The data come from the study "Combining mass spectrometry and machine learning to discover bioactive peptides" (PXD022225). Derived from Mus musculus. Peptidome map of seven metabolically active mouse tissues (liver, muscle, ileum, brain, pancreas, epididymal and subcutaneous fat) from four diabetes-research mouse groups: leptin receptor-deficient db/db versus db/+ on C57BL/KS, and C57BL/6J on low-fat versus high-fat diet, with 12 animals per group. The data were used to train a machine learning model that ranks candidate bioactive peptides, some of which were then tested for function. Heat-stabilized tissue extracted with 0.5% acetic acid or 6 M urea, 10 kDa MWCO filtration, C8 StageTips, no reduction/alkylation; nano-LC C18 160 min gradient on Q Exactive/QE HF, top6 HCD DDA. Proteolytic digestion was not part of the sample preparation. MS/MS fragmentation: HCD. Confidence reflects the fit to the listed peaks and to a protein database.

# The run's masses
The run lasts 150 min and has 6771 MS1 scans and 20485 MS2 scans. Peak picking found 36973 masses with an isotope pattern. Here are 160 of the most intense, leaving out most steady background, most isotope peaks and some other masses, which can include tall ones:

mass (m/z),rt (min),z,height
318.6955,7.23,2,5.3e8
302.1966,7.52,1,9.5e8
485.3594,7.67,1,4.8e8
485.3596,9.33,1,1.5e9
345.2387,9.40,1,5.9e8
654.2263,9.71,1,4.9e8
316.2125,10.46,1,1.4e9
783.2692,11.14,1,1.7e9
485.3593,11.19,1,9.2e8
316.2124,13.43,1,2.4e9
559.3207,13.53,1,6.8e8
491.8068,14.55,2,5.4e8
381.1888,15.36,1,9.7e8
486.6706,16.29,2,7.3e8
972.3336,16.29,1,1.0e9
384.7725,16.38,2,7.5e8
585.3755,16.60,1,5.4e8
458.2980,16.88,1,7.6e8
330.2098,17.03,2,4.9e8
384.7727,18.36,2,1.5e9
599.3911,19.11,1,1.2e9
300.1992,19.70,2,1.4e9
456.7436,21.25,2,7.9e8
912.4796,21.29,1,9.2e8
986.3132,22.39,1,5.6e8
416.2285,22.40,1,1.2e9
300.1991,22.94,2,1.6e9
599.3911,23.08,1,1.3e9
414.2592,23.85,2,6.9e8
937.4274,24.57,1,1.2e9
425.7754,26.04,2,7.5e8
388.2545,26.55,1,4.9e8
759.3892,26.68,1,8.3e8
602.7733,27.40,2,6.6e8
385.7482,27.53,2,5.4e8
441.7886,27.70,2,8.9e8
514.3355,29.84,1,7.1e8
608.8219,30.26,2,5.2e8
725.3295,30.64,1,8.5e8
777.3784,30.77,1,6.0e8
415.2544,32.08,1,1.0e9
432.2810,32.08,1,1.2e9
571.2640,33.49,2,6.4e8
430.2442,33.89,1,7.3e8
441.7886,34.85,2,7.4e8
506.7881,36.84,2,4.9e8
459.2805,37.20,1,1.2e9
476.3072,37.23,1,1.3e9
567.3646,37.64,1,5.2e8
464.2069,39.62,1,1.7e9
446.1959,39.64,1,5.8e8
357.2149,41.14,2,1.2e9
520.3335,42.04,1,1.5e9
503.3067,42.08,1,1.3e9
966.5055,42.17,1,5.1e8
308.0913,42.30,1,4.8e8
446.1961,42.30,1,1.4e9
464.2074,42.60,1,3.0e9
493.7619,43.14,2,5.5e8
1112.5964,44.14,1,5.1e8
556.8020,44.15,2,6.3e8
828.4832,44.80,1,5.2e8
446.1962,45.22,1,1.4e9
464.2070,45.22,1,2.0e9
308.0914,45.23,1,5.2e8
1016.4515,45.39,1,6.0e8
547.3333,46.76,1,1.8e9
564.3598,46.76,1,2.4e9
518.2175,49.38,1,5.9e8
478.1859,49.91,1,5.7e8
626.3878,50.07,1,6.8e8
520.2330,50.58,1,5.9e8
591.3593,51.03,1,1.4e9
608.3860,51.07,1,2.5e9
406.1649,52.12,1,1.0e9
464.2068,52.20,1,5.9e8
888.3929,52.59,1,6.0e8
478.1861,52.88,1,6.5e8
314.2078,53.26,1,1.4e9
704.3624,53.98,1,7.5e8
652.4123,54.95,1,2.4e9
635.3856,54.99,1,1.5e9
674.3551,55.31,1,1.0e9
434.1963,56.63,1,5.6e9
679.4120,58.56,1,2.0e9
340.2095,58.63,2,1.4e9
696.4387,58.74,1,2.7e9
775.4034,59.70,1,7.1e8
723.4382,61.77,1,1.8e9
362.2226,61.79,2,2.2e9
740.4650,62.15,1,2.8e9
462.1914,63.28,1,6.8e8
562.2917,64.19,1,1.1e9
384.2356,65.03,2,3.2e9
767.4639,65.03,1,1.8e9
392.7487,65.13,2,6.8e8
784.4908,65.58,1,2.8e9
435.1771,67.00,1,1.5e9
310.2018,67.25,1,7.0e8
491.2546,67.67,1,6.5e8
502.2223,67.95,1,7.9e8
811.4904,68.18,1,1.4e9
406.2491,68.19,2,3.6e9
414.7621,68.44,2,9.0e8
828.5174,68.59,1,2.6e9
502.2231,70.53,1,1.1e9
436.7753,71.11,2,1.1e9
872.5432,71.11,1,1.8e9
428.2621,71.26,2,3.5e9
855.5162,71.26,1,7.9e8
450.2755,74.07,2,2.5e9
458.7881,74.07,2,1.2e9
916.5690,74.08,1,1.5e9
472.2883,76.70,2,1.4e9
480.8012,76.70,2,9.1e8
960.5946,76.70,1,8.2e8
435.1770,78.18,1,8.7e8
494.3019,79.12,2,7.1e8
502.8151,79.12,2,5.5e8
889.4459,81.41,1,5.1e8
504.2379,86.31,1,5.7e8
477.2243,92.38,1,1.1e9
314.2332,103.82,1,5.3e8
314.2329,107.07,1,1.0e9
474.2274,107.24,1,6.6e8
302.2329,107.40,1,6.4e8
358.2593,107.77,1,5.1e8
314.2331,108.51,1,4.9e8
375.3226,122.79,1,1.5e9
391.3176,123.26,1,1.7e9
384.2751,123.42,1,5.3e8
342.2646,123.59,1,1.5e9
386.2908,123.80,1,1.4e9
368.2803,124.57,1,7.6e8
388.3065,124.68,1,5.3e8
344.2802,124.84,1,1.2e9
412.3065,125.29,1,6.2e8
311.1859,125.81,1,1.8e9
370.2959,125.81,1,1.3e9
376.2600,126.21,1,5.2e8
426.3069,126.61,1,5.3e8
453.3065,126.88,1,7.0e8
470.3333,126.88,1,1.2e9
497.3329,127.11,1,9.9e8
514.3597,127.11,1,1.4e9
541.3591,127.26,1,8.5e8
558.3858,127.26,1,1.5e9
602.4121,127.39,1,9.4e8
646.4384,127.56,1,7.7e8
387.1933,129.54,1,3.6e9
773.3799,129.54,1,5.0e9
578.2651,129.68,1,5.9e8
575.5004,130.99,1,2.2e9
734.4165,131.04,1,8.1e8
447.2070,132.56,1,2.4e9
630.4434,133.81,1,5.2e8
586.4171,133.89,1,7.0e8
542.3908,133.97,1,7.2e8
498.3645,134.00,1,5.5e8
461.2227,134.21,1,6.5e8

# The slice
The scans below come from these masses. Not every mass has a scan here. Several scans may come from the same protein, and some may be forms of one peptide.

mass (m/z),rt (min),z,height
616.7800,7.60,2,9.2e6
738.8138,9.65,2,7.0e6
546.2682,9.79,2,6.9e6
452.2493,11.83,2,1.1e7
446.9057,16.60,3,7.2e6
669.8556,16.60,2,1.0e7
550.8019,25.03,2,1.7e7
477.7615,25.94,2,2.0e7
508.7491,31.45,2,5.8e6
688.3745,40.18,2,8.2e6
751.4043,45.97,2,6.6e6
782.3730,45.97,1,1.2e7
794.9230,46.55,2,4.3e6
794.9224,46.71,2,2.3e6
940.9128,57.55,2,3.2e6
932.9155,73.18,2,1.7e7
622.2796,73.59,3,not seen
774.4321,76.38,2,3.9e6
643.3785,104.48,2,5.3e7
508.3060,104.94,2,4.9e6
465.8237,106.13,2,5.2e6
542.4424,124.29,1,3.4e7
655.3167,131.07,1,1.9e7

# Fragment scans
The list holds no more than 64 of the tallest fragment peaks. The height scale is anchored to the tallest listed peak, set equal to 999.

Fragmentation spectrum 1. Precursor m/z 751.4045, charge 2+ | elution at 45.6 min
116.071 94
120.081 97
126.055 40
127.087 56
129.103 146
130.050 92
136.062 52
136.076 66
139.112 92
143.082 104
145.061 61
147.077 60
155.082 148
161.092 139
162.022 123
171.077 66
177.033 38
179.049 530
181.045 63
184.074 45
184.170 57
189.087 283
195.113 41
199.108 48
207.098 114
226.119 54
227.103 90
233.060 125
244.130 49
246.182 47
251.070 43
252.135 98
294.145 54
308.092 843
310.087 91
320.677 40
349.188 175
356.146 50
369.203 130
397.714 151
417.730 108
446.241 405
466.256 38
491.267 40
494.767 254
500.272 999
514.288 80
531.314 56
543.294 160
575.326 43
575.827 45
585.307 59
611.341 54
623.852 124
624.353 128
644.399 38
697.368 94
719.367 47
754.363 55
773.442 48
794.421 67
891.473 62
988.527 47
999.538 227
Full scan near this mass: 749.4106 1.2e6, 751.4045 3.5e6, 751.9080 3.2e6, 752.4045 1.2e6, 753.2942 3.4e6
Fragment ions:
| m/z | ion |
|---|---|
| 207.098 | y2 +ST |
| 514.288 | y5 +PPI |
| 611.341 | y6 +P |
| 155.082 | b2 +GP |
| 252.135 | b3 +P |
| 349.188 | b4 +P |
| 446.241 | b5 +P |
| 543.294 | b6 +P |
| 697.368 | b8 +PG |
| 794.421 | b9 +P |
| 891.473 | b10 +P |
| 988.527 | b11 +P |
| 189.087 | y2-H2O |
| 127.087 | a2 |
Plausible peptides:
  GPPPPPPGPPPPPIST, 0.99

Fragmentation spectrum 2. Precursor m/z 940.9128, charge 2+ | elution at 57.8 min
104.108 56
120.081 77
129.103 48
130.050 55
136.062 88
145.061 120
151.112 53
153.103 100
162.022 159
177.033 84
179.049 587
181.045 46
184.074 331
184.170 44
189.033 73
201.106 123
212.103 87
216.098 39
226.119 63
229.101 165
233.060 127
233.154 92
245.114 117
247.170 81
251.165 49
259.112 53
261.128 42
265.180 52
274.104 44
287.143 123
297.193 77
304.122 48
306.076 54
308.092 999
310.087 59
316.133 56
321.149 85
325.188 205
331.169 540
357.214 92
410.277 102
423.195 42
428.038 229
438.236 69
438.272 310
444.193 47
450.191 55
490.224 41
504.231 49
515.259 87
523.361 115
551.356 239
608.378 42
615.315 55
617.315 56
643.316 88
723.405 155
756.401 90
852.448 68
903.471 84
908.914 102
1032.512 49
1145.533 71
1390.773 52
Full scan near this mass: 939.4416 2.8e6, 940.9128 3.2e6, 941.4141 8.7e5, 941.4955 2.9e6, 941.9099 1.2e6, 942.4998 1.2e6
Fragment ions:
| m/z | ion |
|---|---|
| 245.114 | y2 +PE |
| 515.259 | y5 +RGG |
| 643.316 | y6 +Q |
| 756.401 | y7 +I |
| 903.471 | y8 +F |
| 1032.512 | y9 +E |
| 229.101 | b2 +PM |
| 316.133 | b3 +S |
| 444.193 | b4 +Q |
| 130.050 | y1-H2O |
| 201.106 | a2 |
| 908.914 | p-CH4SO++ |
| 120.081 | imm. F |
Plausible peptides:
  PMSQEEM[+15.9949]EFIQRGGPE, 0.90

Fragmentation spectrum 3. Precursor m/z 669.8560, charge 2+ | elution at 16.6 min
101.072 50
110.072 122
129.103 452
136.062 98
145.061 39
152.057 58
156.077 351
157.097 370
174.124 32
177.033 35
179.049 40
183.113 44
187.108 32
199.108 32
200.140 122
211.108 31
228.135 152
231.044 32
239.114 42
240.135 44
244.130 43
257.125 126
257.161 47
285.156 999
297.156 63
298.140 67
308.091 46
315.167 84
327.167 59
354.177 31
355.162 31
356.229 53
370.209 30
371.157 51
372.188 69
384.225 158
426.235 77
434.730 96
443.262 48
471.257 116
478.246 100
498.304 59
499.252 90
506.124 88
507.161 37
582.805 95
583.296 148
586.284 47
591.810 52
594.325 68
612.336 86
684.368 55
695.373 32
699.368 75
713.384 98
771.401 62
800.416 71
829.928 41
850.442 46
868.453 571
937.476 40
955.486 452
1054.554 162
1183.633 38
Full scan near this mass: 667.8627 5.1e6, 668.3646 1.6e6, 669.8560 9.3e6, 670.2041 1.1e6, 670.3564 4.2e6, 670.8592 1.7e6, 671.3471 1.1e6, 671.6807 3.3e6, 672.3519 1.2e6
Fragment ions:
| m/z | ion |
|---|---|
| 156.077 | y1 +H |
| 257.125 | y2 +T |
| 370.209 | y3 +I |
| 498.304 | y4 +K |
| 684.368 | y6 +GE |
| 771.401 | y7 +S |
| 868.453 | y8 +P |
| 434.730 | y8++ |
| 955.486 | y9 +S |
| 478.246 | y9++ |
| 1054.554 | y10 +V |
| 591.810 | y11++ +Q |
| 157.097 | b2 +GV |
| 285.156 | b3 +Q |
| 384.225 | b4 +V |
| 471.257 | b5 +S |
| 1183.633 | b12 |
| 239.114 | y2-H2O |
| 850.442 | y8-H2O |
| 937.476 | y9-H2O |
| 582.805 | y11-H2O++ |
| 583.296 | y11-NH3++ |
| 129.103 | a2 |
| 257.161 | a3 |
| 356.229 | a4 |
| 443.262 | a5 |
| 145.061 | int. SG |
| 187.108 | int. VS |
| 200.140 | int. VQ-CO |
| 228.135 | int. VQ |
| 297.156 | int. QVS-H2O |
| 315.167 | int. QVS |
| 371.157 | int. PSGE |
| 499.252 | int. PSGEK |
| 612.336 | int. PSGEKI |
| 101.072 | imm. Q |
| 110.072 | imm. H |
Plausible peptides:
  GVQVSPSGEKITH, 0.99

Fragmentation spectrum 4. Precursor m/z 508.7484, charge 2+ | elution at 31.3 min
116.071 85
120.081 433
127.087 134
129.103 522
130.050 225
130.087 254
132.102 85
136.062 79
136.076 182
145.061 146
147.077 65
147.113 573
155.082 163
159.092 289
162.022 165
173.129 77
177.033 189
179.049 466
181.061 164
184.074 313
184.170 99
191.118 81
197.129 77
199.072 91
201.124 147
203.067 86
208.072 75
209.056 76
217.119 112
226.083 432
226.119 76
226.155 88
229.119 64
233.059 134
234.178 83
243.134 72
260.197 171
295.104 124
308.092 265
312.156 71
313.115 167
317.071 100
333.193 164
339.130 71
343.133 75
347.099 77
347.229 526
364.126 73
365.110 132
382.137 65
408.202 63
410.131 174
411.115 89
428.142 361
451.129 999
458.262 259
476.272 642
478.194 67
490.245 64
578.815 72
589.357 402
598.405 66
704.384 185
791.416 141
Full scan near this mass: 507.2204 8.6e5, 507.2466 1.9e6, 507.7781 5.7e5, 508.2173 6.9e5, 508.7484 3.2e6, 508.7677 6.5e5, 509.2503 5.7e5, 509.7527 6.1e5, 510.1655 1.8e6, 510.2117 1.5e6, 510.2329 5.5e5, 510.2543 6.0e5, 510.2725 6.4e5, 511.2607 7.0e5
Fragment ions:
| m/z | ion |
|---|---|
| 147.113 | y1 +K |
| 260.197 | y2 +L |
| 347.229 | y3 +S |
| 476.272 | y4 +E |
| 589.357 | y5 +I |
| 704.384 | y6 +D |
| 791.416 | y7 +S |
| 226.083 | b2 +[-17.0265]-QN |
| 313.115 | b3 +S |
| 428.142 | b4 +D |
| 129.103 | y1-H2O |
| 130.087 | y1-NH3 |
| 458.262 | y4-H2O |
| 208.072 | b2-H2O |
| 209.056 | b2-NH3 |
| 295.104 | b3-H2O |
| 410.131 | b4-H2O |
| 411.115 | b4-NH3 |
Plausible peptides:
  [-17.0265]-QNSDIESLK, 0.99

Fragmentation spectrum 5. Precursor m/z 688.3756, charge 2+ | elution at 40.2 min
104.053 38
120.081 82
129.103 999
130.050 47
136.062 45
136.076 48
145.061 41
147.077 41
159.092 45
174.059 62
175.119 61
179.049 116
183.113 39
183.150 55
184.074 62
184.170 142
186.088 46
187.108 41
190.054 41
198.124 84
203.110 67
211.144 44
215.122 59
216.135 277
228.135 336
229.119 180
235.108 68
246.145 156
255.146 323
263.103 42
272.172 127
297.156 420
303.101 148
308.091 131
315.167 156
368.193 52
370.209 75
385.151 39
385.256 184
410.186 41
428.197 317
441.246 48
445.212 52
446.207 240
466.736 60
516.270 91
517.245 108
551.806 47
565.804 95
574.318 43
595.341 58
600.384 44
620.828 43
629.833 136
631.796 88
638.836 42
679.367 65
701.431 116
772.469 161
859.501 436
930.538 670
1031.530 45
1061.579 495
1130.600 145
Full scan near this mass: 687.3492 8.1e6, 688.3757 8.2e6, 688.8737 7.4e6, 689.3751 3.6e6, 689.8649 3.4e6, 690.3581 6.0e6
Fragment ions:
| m/z | ion |
|---|---|
| 246.145 | y2 +QV |
| 600.384 | y5 +RVV |
| 701.431 | y6 +T |
| 772.469 | y7 +A |
| 859.501 | y8 +S |
| 930.538 | y9 +A |
| 1061.579 | y10 +M |
| 595.341 | y11++ +K |
| 315.167 | b3 +[+42.0106]-GSK |
| 446.207 | b4 +M |
| 517.245 | b5 +A |
| 466.736 | b9++ |
| 1031.530 | b10 +V |
| 516.270 | b10++ |
| 1130.600 | b11 +V |
| 565.804 | b11++ |
| 629.833 | b12++ +Q |
| 228.135 | y2-H2O |
| 229.119 | y2-NH3 |
| 297.156 | b3-H2O |
| 428.197 | b4-H2O |
| 620.828 | b12-H2O++ |
| 679.367 | p-H2O++ |
| 198.124 | int. SK-H2O |
| 216.135 | int. SK |
| 104.053 | imm. M |
Plausible peptides:
  [+42.0106]-GSKMASATRVVQV, 0.99

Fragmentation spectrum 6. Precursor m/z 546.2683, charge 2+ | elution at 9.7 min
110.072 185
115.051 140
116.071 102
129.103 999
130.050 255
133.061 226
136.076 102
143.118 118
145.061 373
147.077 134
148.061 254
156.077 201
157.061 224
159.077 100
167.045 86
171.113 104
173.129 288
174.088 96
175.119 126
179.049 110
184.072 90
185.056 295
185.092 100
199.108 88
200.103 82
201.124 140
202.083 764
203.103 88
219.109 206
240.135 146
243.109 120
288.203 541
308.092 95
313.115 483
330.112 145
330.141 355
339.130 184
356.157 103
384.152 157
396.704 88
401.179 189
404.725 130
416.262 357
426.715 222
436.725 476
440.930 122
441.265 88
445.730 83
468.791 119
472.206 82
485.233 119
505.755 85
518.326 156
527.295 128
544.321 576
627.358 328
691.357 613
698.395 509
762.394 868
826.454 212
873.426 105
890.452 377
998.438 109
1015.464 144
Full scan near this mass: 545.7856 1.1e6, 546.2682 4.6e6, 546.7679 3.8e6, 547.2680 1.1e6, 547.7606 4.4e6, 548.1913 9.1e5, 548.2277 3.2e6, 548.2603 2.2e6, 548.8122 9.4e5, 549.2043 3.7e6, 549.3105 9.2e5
Fragment ions:
| m/z | ion |
|---|---|
| 288.203 | y2 +RL |
| 416.262 | y3 +Q |
| 544.321 | y4 +Q |
| 691.357 | y5 +M[+15.9949] |
| 762.394 | y6 +A |
| 890.452 | y7 +Q |
| 445.730 | y7++ |
| 202.083 | b2 +SN |
| 330.141 | b3 +Q |
| 401.179 | b4 +A |
| 527.295 | y4-NH3 |
| 627.358 | y5-CH4SO |
| 698.395 | y6-CH4SO |
| 826.454 | y7-CH4SO |
| 873.426 | y7-NH3 |
| 184.072 | b2-H2O |
| 185.056 | b2-NH3 |
| 313.115 | b3-NH3 |
| 384.152 | b4-NH3 |
| 472.206 | b8-NH3++ |
| 174.088 | a2 |
| 200.103 | int. QA |
| 243.109 | int. NQ |
Plausible peptides:
  SNQAM[+15.9949]QQRL, 0.99

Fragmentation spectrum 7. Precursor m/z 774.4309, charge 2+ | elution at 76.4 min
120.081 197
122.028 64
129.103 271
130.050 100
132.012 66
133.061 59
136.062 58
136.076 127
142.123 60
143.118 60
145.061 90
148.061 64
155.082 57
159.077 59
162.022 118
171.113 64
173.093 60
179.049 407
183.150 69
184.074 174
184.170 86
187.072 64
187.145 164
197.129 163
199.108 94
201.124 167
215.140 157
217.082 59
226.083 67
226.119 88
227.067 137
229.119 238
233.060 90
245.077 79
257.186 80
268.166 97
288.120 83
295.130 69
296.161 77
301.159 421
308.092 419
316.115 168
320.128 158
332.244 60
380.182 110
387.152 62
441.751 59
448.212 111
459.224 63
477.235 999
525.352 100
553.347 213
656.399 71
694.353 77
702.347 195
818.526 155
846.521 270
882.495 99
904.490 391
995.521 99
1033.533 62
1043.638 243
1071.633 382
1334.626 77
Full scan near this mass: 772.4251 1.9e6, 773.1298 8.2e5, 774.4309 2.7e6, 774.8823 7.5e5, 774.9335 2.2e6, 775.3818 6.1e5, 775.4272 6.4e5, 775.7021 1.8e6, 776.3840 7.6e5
Fragment ions:
| m/z | ion |
|---|---|
| 380.182 | y3 +PTY |
| 477.235 | y4 +P |
| 702.347 | y7 +PGA |
| 995.521 | y10 +PPV |
| 553.347 | b5 |
| 846.521 | b8 +PPV |
| 1071.633 | b11 +PGA |
| 459.224 | y4-H2O |
| 525.352 | a5 |
| 818.526 | a8 |
| 1043.638 | a11 |
| 226.119 | int. PGA |
| 296.161 | int. PPT |
| 136.076 | imm. Y |
Plausible peptides:
  RLSPVPPVPGAPPTY, 0.90
Looks chimeric with: ITADDEPLGRVSFE, 2+, precursor 774.88. Ions: y1 148.061, b2 215.140, y2 295.130, y6 694.353, y8 904.490, y9 1033.533, y12 1334.626

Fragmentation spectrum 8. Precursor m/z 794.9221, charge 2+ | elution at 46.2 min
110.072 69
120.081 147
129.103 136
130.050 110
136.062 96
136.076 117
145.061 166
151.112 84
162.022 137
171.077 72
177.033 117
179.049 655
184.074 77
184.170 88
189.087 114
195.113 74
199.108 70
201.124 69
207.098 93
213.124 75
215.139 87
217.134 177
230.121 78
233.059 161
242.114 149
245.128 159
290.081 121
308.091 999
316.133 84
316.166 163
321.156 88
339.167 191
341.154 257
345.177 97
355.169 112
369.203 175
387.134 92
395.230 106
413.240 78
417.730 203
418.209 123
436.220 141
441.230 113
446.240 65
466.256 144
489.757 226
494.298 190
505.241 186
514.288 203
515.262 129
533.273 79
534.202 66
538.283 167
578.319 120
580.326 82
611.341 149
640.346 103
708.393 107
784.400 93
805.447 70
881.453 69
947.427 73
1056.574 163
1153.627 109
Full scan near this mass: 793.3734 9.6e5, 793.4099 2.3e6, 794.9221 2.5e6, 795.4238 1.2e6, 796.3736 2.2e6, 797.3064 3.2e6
Relative to scan 1, the neutral mass is about 87.04 Da heavier. The peaks in common include scan 1's y2, y5 and y6. Moved by the same mass: scan 1's b2 to 242.114 (b3 here), b3 to 339.167 (b4 here), b4 to 436.220 (b5 here), b5 to 533.273 (b6 here), b8 to 784.400 (b9 here).
Fragment ions:
| m/z | ion |
|---|---|
| 207.098 | y2 +ST |
| 514.288 | y5 +PPI |
| 611.341 | y6 +P |
| 708.393 | y7 +P |
| 805.447 | y8 +P |
| 1056.574 | y11 +PPG |
| 1153.627 | y12 +P |
| 145.061 | b2 +SG |
| 242.114 | b3 +P |
| 339.167 | b4 +P |
| 436.220 | b5 +P |
| 533.273 | b6 +P |
| 784.400 | b9 +PPG |
| 881.453 | b10 +P |
| 189.087 | y2-H2O |
| 321.156 | b4-H2O |
| 418.209 | b5-H2O |
| 515.262 | b6-H2O |
| 395.230 | int. PPIS |
| 446.240 | int. PPPPG |
Plausible peptides:
  SGPPPPPPGPPPPPIST, 0.99

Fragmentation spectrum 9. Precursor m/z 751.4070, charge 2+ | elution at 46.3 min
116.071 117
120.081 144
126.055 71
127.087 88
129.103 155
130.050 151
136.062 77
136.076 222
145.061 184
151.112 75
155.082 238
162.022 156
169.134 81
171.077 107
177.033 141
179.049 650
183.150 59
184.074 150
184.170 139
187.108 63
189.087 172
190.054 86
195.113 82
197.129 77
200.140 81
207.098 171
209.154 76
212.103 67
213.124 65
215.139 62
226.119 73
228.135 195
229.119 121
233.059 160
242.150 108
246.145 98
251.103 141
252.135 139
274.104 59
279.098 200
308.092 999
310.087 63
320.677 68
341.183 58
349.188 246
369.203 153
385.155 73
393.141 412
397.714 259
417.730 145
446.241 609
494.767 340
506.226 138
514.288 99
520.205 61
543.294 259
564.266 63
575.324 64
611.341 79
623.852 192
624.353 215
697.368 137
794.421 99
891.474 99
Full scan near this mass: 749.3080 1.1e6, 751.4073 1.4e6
The same precursor as scan 1. Shared peaks include scan 1's b5, b6, b8, b9, b10, y2, y5 and y6.
Fragment ions:
| m/z | ion |
|---|---|
| 207.098 | y2 +ST |
| 514.288 | y5 +PPI |
| 611.341 | y6 +P |
| 155.082 | b2 +GP |
| 252.135 | b3 +P |
| 349.188 | b4 +P |
| 446.241 | b5 +P |
| 543.294 | b6 +P |
| 697.368 | b8 +PG |
| 794.421 | b9 +P |
| 891.474 | b10 +P |
| 189.087 | y2-H2O |
| 127.087 | a2 |
Plausible peptides:
  GPPPPPPGPPPPPIST, 0.99

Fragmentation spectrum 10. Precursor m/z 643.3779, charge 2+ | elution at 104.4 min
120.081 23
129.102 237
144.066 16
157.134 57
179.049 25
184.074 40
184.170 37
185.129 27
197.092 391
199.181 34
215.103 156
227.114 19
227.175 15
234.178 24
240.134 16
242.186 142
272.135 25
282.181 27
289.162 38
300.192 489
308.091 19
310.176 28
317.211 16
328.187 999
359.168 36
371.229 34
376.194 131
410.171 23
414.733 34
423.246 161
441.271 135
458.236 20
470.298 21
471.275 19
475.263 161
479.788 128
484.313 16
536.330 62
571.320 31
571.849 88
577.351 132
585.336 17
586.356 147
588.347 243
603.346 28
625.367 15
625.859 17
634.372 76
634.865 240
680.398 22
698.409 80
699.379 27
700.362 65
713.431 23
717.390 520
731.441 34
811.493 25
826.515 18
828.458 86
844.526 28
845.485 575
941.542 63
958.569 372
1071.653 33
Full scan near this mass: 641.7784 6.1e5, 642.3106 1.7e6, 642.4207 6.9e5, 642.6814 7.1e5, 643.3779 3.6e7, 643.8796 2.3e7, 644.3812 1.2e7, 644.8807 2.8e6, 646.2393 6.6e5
Fragment ions:
| m/z | ion |
|---|---|
| 289.162 | y2 +RN |
| 376.194 | y3 +S |
| 475.263 | y4 +V |
| 588.347 | y5 +I |
| 717.390 | y6 +E |
| 845.485 | y7 +K |
| 423.246 | y7++ |
| 958.569 | y8 +I |
| 479.788 | y8++ |
| 1071.653 | y9 +I |
| 536.330 | y9++ |
| 571.849 | y10++ +A |
| 144.066 | b1 +[+42.0106]-T |
| 215.103 | b2 +A |
| 328.187 | b3 +I |
| 441.271 | b4 +I |
| 698.409 | b6 +KE |
| 811.493 | b7 +I |
| 577.351 | b10++ +VSR |
| 272.135 | y2-NH3 |
| 359.168 | y3-NH3 |
| 458.236 | y4-NH3 |
| 571.320 | y5-NH3 |
| 699.379 | y6-H2O |
| 700.362 | y6-NH3 |
| 828.458 | y7-NH3 |
| 414.733 | y7-NH3++ |
| 941.542 | y8-NH3 |
| 471.275 | y8-NH3++ |
| 197.092 | b2-H2O |
| 310.176 | b3-H2O |
| 680.398 | b6-H2O |
| 300.192 | a3 |
| 634.372 | p-H2O++ |
| 634.865 | p-NH3++ |
| 157.134 | int. AI-CO |
| 185.129 | int. AI |
| 199.181 | int. II-CO |
| 227.175 | int. II |
| 242.186 | int. IK |
| 371.229 | int. IKE |
| 470.298 | int. KEIV |
| 484.313 | int. IIKE |
Plausible peptides:
  [+42.0106]-TAIIKEIVSRN, 0.99

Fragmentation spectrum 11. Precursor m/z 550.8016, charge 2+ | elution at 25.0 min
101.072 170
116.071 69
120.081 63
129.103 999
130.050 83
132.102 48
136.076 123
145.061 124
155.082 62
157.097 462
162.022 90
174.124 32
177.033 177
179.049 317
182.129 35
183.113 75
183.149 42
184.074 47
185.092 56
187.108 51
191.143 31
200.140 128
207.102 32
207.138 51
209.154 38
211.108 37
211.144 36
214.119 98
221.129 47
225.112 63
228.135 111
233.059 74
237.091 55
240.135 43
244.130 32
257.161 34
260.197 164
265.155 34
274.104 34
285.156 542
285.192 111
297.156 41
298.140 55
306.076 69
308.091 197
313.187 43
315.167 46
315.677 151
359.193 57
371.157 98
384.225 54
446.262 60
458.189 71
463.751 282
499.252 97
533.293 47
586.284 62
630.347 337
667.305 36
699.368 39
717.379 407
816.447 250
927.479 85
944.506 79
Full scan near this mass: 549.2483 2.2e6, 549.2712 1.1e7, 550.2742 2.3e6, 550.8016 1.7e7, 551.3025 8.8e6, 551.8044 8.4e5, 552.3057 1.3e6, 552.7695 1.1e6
Relative to scan 3, the neutral mass is about 238.11 Da lighter. Shared peaks include scan 3's b2, b3 and b4. Moved by the same mass: scan 3's y3 to 132.102 (y1 here), y4 to 260.197 (y2 here), y6 to 446.262 (y4 here), y7 to 533.293 (y5 here), y8 to 630.347 (y6 here).
Fragment ions:
| m/z | ion |
|---|---|
| 132.102 | y1 +I |
| 260.197 | y2 +K |
| 446.262 | y4 +GE |
| 533.293 | y5 +S |
| 630.347 | y6 +P |
| 315.677 | y6++ |
| 717.379 | y7 +S |
| 359.193 | y7++ |
| 816.447 | y8 +V |
| 944.506 | y9 +Q |
| 157.097 | b2 +GV |
| 285.156 | b3 +Q |
| 384.225 | b4 +V |
| 699.368 | y7-H2O |
| 927.479 | y9-NH3 |
| 463.751 | y9-H2O++ |
| 129.103 | a2 |
| 257.161 | a3 |
| 145.061 | int. SG |
| 185.092 | int. SP |
| 187.108 | int. VS |
| 200.140 | int. VQ-CO |
| 228.135 | int. VQ |
| 274.104 | int. SGE |
| 297.156 | int. QVS-H2O |
| 315.167 | int. QVS |
| 371.157 | int. PSGE |
| 499.252 | int. PSGEK |
| 101.072 | imm. Q |
Plausible peptides:
  GVQVSPSGEKI, 0.99

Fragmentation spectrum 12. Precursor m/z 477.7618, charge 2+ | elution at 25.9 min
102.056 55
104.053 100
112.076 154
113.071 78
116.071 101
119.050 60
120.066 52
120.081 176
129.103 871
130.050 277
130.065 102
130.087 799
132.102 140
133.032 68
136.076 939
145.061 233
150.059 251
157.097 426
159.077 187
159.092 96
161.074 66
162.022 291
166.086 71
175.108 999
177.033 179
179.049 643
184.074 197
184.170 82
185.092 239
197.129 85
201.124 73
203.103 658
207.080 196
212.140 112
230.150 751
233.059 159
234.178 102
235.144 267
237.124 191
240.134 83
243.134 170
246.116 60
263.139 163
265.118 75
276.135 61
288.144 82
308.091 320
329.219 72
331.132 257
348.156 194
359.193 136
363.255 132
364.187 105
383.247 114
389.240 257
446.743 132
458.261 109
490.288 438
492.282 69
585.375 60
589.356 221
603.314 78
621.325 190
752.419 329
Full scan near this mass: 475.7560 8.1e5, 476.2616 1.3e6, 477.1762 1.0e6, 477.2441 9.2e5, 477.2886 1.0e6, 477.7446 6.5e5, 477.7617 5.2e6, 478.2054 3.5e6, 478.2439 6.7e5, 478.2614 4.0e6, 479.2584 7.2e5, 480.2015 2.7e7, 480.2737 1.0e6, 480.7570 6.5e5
Fragment ions:
| m/z | ion |
|---|---|
| 132.102 | y1 +L |
| 389.240 | y3 +KE |
| 490.288 | y4 +T |
| 589.356 | y5 +V |
| 752.419 | y6 +Y |
| 203.103 | b2 +TT |
| 243.134 | y2-H2O |
| 185.092 | b2-H2O |
| 348.156 | b3-H2O |
| 175.108 | a2 |
| 329.219 | int. VTK |
| 359.193 | int. TKE |
| 364.187 | int. TYV |
| 458.261 | int. VTKE |
| 492.282 | int. YVTK |
| 102.056 | imm. E |
| 136.076 | imm. Y |
Plausible peptides:
  TTYVTKEL, 0.99

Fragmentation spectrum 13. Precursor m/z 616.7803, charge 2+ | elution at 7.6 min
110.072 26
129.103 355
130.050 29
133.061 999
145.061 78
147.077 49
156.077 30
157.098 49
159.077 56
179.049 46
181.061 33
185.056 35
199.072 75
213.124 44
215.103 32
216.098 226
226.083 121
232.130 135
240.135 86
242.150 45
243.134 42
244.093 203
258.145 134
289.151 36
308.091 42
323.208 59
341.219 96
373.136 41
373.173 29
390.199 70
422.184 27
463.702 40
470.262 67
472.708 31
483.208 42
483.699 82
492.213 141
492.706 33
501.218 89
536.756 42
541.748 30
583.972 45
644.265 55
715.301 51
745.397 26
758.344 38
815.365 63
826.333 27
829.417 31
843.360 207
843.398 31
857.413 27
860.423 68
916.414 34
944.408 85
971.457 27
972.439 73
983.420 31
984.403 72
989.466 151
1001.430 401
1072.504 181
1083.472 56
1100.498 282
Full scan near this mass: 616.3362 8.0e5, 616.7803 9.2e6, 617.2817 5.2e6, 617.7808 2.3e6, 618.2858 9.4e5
Fragment ions:
| m/z | ion |
|---|---|
| 133.061 | y1 +N |
| 232.130 | y2 +V |
| 289.151 | y3 +G |
| 390.199 | y4 +T |
| 745.397 | y7 +RAQ |
| 860.423 | y8 +D |
| 989.466 | y9 +E |
| 244.093 | b2 +NE |
| 373.136 | b3 +E |
| 644.265 | b5 +DR |
| 715.301 | b6 +A |
| 843.360 | b7 +Q |
| 422.184 | b7++ |
| 944.408 | b8 +T |
| 472.708 | b8++ |
| 1001.430 | b9 +G |
| 501.218 | b9++ |
| 1100.498 | b10 +V |
| 215.103 | y2-NH3 |
| 373.173 | y4-NH3 |
| 843.398 | y8-NH3 |
| 971.457 | y9-H2O |
| 972.439 | y9-NH3 |
| 226.083 | b2-H2O |
| 826.333 | b7-NH3 |
| 463.702 | b8-H2O++ |
| 983.420 | b9-H2O |
| 984.403 | b9-NH3 |
| 492.213 | b9-H2O++ |
| 492.706 | b9-NH3++ |
| 1083.472 | b10-NH3 |
| 541.748 | b10-H2O++ |
| 216.098 | a2 |
| 815.365 | a7 |
| 916.414 | a8 |
| 1072.504 | a10 |
| 129.103 | int. GV-CO |
| 157.098 | int. GV |
| 159.077 | int. TG |
| 240.135 | int. TGV-H2O |
| 258.145 | int. TGV |
Plausible peptides:
  NEEDRAQTGVN, 0.99

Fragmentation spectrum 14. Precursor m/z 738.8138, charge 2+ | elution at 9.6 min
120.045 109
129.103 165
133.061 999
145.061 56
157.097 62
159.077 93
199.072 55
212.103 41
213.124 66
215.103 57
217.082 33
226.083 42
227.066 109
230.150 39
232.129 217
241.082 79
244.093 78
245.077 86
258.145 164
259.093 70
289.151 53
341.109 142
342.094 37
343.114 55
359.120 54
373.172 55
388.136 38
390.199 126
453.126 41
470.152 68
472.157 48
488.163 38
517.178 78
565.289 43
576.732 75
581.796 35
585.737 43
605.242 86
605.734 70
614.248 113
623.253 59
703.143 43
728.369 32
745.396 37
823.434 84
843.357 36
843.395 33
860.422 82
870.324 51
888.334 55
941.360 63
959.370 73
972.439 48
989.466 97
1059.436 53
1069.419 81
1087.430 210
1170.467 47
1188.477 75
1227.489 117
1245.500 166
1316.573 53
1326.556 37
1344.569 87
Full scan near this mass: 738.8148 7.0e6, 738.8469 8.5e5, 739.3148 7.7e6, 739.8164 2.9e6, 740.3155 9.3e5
Against scan 13, this peptide measures about 244.07 Da heavier. Shared peaks include that scan's y1, y2, y3, y4, y7, y8 and y9. Moved by the same mass: that scan's b2 to 488.163 (b4 here), b5 to 888.334 (b7 here), b6 to 959.370 (b8 here), b7 to 1087.430 (b9 here), b8 to 1188.477 (b10 here).
Fragment ions:
| m/z | ion |
|---|---|
| 133.061 | y1 +N |
| 232.129 | y2 +V |
| 289.151 | y3 +G |
| 390.199 | y4 +T |
| 745.396 | y7 +RAQ |
| 860.422 | y8 +D |
| 989.466 | y9 +E |
| 245.077 | b2 +ED |
| 359.120 | b3 +N |
| 488.163 | b4 +E |
| 888.334 | b7 +EDR |
| 959.370 | b8 +A |
| 1087.430 | b9 +Q |
| 1188.477 | b10 +T |
| 1245.500 | b11 +G |
| 623.253 | b11++ |
| 1344.569 | b12 +V |
| 215.103 | y2-NH3 |
| 373.172 | y4-NH3 |
| 728.369 | y7-NH3 |
| 843.395 | y8-NH3 |
| 972.439 | y9-NH3 |
| 227.066 | b2-H2O |
| 341.109 | b3-H2O |
| 342.094 | b3-NH3 |
| 470.152 | b4-H2O |
| 870.324 | b7-H2O |
| 941.360 | b8-H2O |
| 1069.419 | b9-H2O |
| 1170.467 | b10-H2O |
| 585.737 | b10-H2O++ |
| 1227.489 | b11-H2O |
| 614.248 | b11-H2O++ |
| 1326.556 | b12-H2O |
| 217.082 | a2 |
| 1059.436 | a9 |
| 1316.573 | a12 |
| 129.103 | int. GV-CO |
| 157.097 | int. GV |
| 159.077 | int. TG |
| 226.083 | int. NE-H2O |
| 241.082 | int. EE-H2O |
| 244.093 | int. NE |
| 258.145 | int. TGV |
| 259.093 | int. EE |
Plausible peptides:
  EDNEEDRAQTGVN, 0.99

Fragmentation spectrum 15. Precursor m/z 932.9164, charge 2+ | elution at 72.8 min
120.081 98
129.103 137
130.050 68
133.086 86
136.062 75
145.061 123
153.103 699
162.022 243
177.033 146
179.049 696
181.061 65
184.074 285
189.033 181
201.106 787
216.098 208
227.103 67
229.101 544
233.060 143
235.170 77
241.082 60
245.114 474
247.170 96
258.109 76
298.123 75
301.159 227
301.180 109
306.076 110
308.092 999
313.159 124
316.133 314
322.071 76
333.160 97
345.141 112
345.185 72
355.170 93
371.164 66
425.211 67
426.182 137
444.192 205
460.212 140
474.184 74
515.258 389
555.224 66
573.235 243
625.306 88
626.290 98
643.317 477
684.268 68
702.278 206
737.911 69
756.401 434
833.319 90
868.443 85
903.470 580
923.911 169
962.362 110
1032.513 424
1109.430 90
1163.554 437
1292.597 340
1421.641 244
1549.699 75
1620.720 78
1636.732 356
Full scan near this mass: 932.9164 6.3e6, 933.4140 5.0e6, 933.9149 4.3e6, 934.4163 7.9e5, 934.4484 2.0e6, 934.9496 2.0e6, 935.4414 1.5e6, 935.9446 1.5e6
Relative to scan 2, the neutral mass is about 15.99 Da lighter. Recurring here: scan 2's b3, b4, y2, y5, y6, y7, y8 and y9.
Fragment ions:
| m/z | ion |
|---|---|
| 245.114 | y2 +PE |
| 515.258 | y5 +RGG |
| 643.317 | y6 +Q |
| 756.401 | y7 +I |
| 903.470 | y8 +F |
| 1032.513 | y9 +E |
| 1163.554 | y10 +M |
| 1292.597 | y11 +E |
| 1421.641 | y12 +E |
| 1549.699 | y13 +Q |
| 1636.732 | y14 +S |
| 229.101 | b2 +PM |
| 316.133 | b3 +S |
| 444.192 | b4 +Q |
| 573.235 | b5 +E |
| 702.278 | b6 +E |
| 833.319 | b7 +M |
| 962.362 | b8 +E |
| 1109.430 | b9 +F |
| 1620.720 | b14 |
| 130.050 | y1-H2O |
| 227.103 | y2-H2O |
| 625.306 | y6-H2O |
| 626.290 | y6-NH3 |
| 298.123 | b3-H2O |
| 426.182 | b4-H2O |
| 555.224 | b5-H2O |
| 684.268 | b6-H2O |
| 201.106 | a2 |
| 923.911 | p-H2O++ |
| 216.098 | int. SQ |
| 258.109 | int. QE |
| 345.141 | int. SQE |
| 474.184 | int. SQEE |
| 120.081 | imm. F |
Plausible peptides:
  PMSQEEMEFIQRGGPE, 0.99

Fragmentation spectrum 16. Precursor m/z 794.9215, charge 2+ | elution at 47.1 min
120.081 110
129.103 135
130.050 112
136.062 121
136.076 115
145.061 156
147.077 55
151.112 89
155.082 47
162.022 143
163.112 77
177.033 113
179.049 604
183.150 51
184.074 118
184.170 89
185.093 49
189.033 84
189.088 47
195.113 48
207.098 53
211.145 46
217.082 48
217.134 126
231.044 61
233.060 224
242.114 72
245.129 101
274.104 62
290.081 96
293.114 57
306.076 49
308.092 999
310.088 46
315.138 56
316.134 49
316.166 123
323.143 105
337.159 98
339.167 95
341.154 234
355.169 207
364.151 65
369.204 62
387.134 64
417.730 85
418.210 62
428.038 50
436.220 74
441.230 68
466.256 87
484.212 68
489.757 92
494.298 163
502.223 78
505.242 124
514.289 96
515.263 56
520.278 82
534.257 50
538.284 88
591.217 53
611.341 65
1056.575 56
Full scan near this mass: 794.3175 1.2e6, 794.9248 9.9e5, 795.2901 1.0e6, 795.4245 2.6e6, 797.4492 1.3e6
The same precursor as scan 8. Shared peaks include scan 8's b2, b3, b4, b5, y2, y5, y6 and y11.
Fragment ions:
| m/z | ion |
|---|---|
| 207.098 | y2 +ST |
| 514.289 | y5 +PPI |
| 611.341 | y6 +P |
| 1056.575 | y11 |
| 145.061 | b2 +SG |
| 242.114 | b3 +P |
| 339.167 | b4 +P |
| 436.220 | b5 +P |
| 189.088 | y2-H2O |
| 418.210 | b5-H2O |
| 515.263 | b6-H2O |
Plausible peptides:
  SGPPPPPPGPPPPPIST, 0.90

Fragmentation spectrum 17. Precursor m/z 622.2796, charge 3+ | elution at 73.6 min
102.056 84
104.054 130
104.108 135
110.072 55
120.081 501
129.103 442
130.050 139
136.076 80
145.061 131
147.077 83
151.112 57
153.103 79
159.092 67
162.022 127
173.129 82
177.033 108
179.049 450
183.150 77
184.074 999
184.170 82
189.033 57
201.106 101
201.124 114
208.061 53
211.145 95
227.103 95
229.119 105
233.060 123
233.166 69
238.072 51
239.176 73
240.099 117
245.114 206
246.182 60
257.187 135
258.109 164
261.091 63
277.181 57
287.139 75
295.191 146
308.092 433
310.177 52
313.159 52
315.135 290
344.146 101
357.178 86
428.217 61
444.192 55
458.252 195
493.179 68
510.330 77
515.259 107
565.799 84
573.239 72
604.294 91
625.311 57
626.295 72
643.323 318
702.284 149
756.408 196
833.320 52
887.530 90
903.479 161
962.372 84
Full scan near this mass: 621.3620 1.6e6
Same neutral mass as scan 15, at another charge. The peaks in common include scan 15's b6, b7, b8, y2, y5, y6, y7 and y8.
Fragment ions:
| m/z | ion |
|---|---|
| 245.114 | y2 +PE |
| 515.259 | y5 +RGG |
| 643.323 | y6 +Q |
| 756.408 | y7 +I |
| 903.479 | y8 +F |
| 444.192 | b4 |
| 573.239 | b5 +E |
| 702.284 | b6 +E |
| 833.320 | b7 +M |
| 962.372 | b8 +E |
| 130.050 | y1-H2O |
| 227.103 | y2-H2O |
| 625.311 | y6-H2O |
| 626.295 | y6-NH3 |
| 313.159 | y6-H2O++ |
| 201.106 | a2 |
| 102.056 | imm. E |
| 104.054 | imm. M |
| 120.081 | imm. F |
Plausible peptides:
  PMSQEEMEFIQRGGPE, 0.99

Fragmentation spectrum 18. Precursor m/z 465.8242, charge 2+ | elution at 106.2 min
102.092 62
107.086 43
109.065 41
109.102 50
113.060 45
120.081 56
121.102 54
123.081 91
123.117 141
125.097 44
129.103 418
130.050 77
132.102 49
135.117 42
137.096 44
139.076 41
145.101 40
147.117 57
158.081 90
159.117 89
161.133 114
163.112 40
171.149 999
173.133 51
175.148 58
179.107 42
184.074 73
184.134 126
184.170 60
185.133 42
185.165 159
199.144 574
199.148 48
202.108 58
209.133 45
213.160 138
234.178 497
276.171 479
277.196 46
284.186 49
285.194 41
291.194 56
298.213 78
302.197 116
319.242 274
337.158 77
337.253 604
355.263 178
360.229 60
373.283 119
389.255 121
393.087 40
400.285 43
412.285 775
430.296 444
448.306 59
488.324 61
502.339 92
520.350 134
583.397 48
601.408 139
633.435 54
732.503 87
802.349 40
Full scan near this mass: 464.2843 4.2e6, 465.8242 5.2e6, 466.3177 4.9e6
Fragment ions:
| m/z | ion |
|---|---|
| 132.102 | y1 +L |
| 373.283 | y3 +KL |
| 520.350 | y4 +F |
| 633.435 | y5 +I |
| 732.503 | y6 +V |
| 199.144 | b2 +VV |
| 298.213 | b3 +V |
| 502.339 | y4-H2O |
| 171.149 | a2 |
| 360.229 | int. VIF |
| 389.255 | int. IFK |
| 488.324 | int. VIFK |
| 120.081 | imm. F |
Plausible peptides:
  VVVIFKLL, 0.90

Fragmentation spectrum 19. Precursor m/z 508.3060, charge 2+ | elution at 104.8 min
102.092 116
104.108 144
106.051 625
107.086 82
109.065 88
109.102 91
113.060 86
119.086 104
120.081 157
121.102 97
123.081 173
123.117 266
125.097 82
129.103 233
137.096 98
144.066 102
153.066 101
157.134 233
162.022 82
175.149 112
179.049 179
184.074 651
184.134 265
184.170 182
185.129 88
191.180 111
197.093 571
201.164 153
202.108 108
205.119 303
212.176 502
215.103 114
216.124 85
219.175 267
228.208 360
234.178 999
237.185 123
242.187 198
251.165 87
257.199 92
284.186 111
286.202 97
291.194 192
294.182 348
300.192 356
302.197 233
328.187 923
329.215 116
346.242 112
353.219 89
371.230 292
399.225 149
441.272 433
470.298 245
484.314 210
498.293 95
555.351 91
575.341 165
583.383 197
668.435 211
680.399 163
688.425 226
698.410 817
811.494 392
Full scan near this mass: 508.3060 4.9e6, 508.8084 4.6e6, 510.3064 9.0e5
Relative to scan 10, this peptide measures about 270.14 Da lighter. Recurring here: that scan's b1, b2, b3, b4, b6 and b7. Moved by the same mass: that scan's y3 to 106.051 (y1 here), y4 to 205.119 (y2 here), y7 to 575.341 (y5 here), y8 to 688.425 (y6 here).
Fragment ions:
| m/z | ion |
|---|---|
| 106.051 | y1 +S |
| 205.119 | y2 +V |
| 575.341 | y5 +KEI |
| 688.425 | y6 +I |
| 144.066 | b1 +[+42.0106]-T |
| 215.103 | b2 +A |
| 328.187 | b3 +I |
| 441.272 | b4 +I |
| 698.410 | b6 +KE |
| 811.494 | b7 +I |
| 197.093 | b2-H2O |
| 680.399 | b6-H2O |
| 300.192 | a3 |
| 353.219 | int. IKE-H2O |
| 371.230 | int. IKE |
| 470.298 | int. KEIV |
| 484.314 | int. IIKE |
Plausible peptides:
  [+42.0106]-TAIIKEIVS, 0.99

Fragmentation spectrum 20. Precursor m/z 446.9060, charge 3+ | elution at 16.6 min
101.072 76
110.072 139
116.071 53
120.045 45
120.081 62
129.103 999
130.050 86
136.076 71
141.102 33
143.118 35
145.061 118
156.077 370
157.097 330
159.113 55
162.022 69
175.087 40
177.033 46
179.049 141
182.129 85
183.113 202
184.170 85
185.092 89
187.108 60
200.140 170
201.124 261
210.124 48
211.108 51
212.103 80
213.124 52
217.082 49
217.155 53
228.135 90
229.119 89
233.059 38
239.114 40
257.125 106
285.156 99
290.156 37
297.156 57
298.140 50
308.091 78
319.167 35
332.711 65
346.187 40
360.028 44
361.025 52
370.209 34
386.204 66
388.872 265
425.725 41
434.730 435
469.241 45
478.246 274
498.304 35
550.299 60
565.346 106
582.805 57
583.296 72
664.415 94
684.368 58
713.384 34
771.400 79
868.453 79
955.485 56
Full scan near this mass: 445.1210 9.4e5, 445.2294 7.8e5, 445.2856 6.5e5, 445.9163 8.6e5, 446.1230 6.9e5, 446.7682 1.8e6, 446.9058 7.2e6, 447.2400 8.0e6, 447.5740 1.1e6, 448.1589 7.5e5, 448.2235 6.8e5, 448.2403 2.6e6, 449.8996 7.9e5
Same neutral mass as scan 3, in a different charge state and at about the same time. Recurring here: scan 3's y3, y4, y6, y7, y8, y8++, y9 and y9++.
Fragment ions:
| m/z | ion |
|---|---|
| 156.077 | y1 +H |
| 257.125 | y2 +T |
| 370.209 | y3 +I |
| 498.304 | y4 +K |
| 684.368 | y6 +GE |
| 771.400 | y7 +S |
| 386.204 | y7++ |
| 868.453 | y8 +P |
| 434.730 | y8++ |
| 955.485 | y9 +S |
| 478.246 | y9++ |
| 157.097 | b2 +GV |
| 285.156 | b3 +Q |
| 239.114 | y2-H2O |
| 425.725 | y8-H2O++ |
| 469.241 | y9-H2O++ |
| 582.805 | y11-H2O++ |
| 583.296 | y11-NH3++ |
| 550.299 | b6-H2O |
| 129.103 | a2 |
| 145.061 | int. SG |
| 159.113 | int. VS-CO |
| 185.092 | int. SP |
| 187.108 | int. VS |
| 200.140 | int. VQ-CO |
| 228.135 | int. VQ |
| 101.072 | imm. Q |
| 110.072 | imm. H |
Plausible peptides:
  GVQVSPSGEKITH, 0.99

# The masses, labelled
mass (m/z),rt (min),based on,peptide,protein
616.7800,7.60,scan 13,NEEDRAQTGVN,Tdo2
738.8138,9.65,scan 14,EDNEEDRAQTGVN,Tdo2
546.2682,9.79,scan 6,SNQAM[+15.9949]QQRL,Protein C19orf12 homolog (Q8WUR0)
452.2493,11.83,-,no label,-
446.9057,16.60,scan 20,GVQVSPSGEKITH,Ndufs6
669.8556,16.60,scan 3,GVQVSPSGEKITH,Ndufs6
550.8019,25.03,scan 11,GVQVSPSGEKI,Ndufs6
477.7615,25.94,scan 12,TTYVTKEL,Protein C19orf12 homolog (Q8WUR0)
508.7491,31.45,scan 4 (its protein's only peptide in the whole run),[-17.0265]-QNSDIESLK,Erap1 (rests on one peptide)
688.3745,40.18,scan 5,[+42.0106]-GSKMASATRVVQV,Kgd4
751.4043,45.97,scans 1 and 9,GPPPPPPGPPPPPIST,Cap1
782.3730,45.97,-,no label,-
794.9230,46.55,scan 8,SGPPPPPPGPPPPPIST,Cap1
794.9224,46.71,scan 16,SGPPPPPPGPPPPPIST,Cap1
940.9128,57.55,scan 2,PMSQEEM[+15.9949]EFIQRGGPE,Kgd4
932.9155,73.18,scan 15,PMSQEEMEFIQRGGPE,Kgd4
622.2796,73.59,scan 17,PMSQEEMEFIQRGGPE,Kgd4
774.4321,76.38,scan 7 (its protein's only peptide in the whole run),RLSPVPPVPGAPPTY,Epn1 (rests on one peptide)
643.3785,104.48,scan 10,[+42.0106]-TAIIKEIVSRN,Pten
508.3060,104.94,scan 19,[+42.0106]-TAIIKEIVS,Pten
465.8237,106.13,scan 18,VVVIFKLL,Tdo2
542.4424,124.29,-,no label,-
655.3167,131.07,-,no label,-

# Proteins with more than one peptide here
- Scans 1, 8, 9 and 16: 2 peptides of Adenylyl cyclase-associated protein 1 (Cap1, P40124). These scans cover residues 227-243 of its 474 residues.
- Scans 2, 5, 15 and 17: 2 peptides of Alpha-ketoglutarate dehydrogenase component 4 (Kgd4, Q9CQX8). These scans cover residues 2-14 and 87-102 of its 102 residues.
- Scans 3, 11 and 20: 2 peptides of NADH dehydrogenase [ubiquinone] iron-sulfur protein 6, mitochondrial (Ndufs6, P52503). These scans cover residues 21-33 of its 116 residues.
- Scans 6 and 12: 2 peptides of Protein C19orf12 homolog (Q8WUR0). These scans cover residues 113-121 and 126-133 of its 141 residues.
- Scans 10 and 19: 2 peptides of Phosphatidylinositol 3,4,5-trisphosphate 3-phosphatase and dual-specificity protein phosphatase PTEN (Pten, O08586). These scans cover residues 2-12 of its 403 residues.
- Scans 13, 14 and 18: 3 peptides of Tryptophan 2,3-dioxygenase (Tdo2, P48776). These scans cover residues 21-33 and 118-125 of its 406 residues.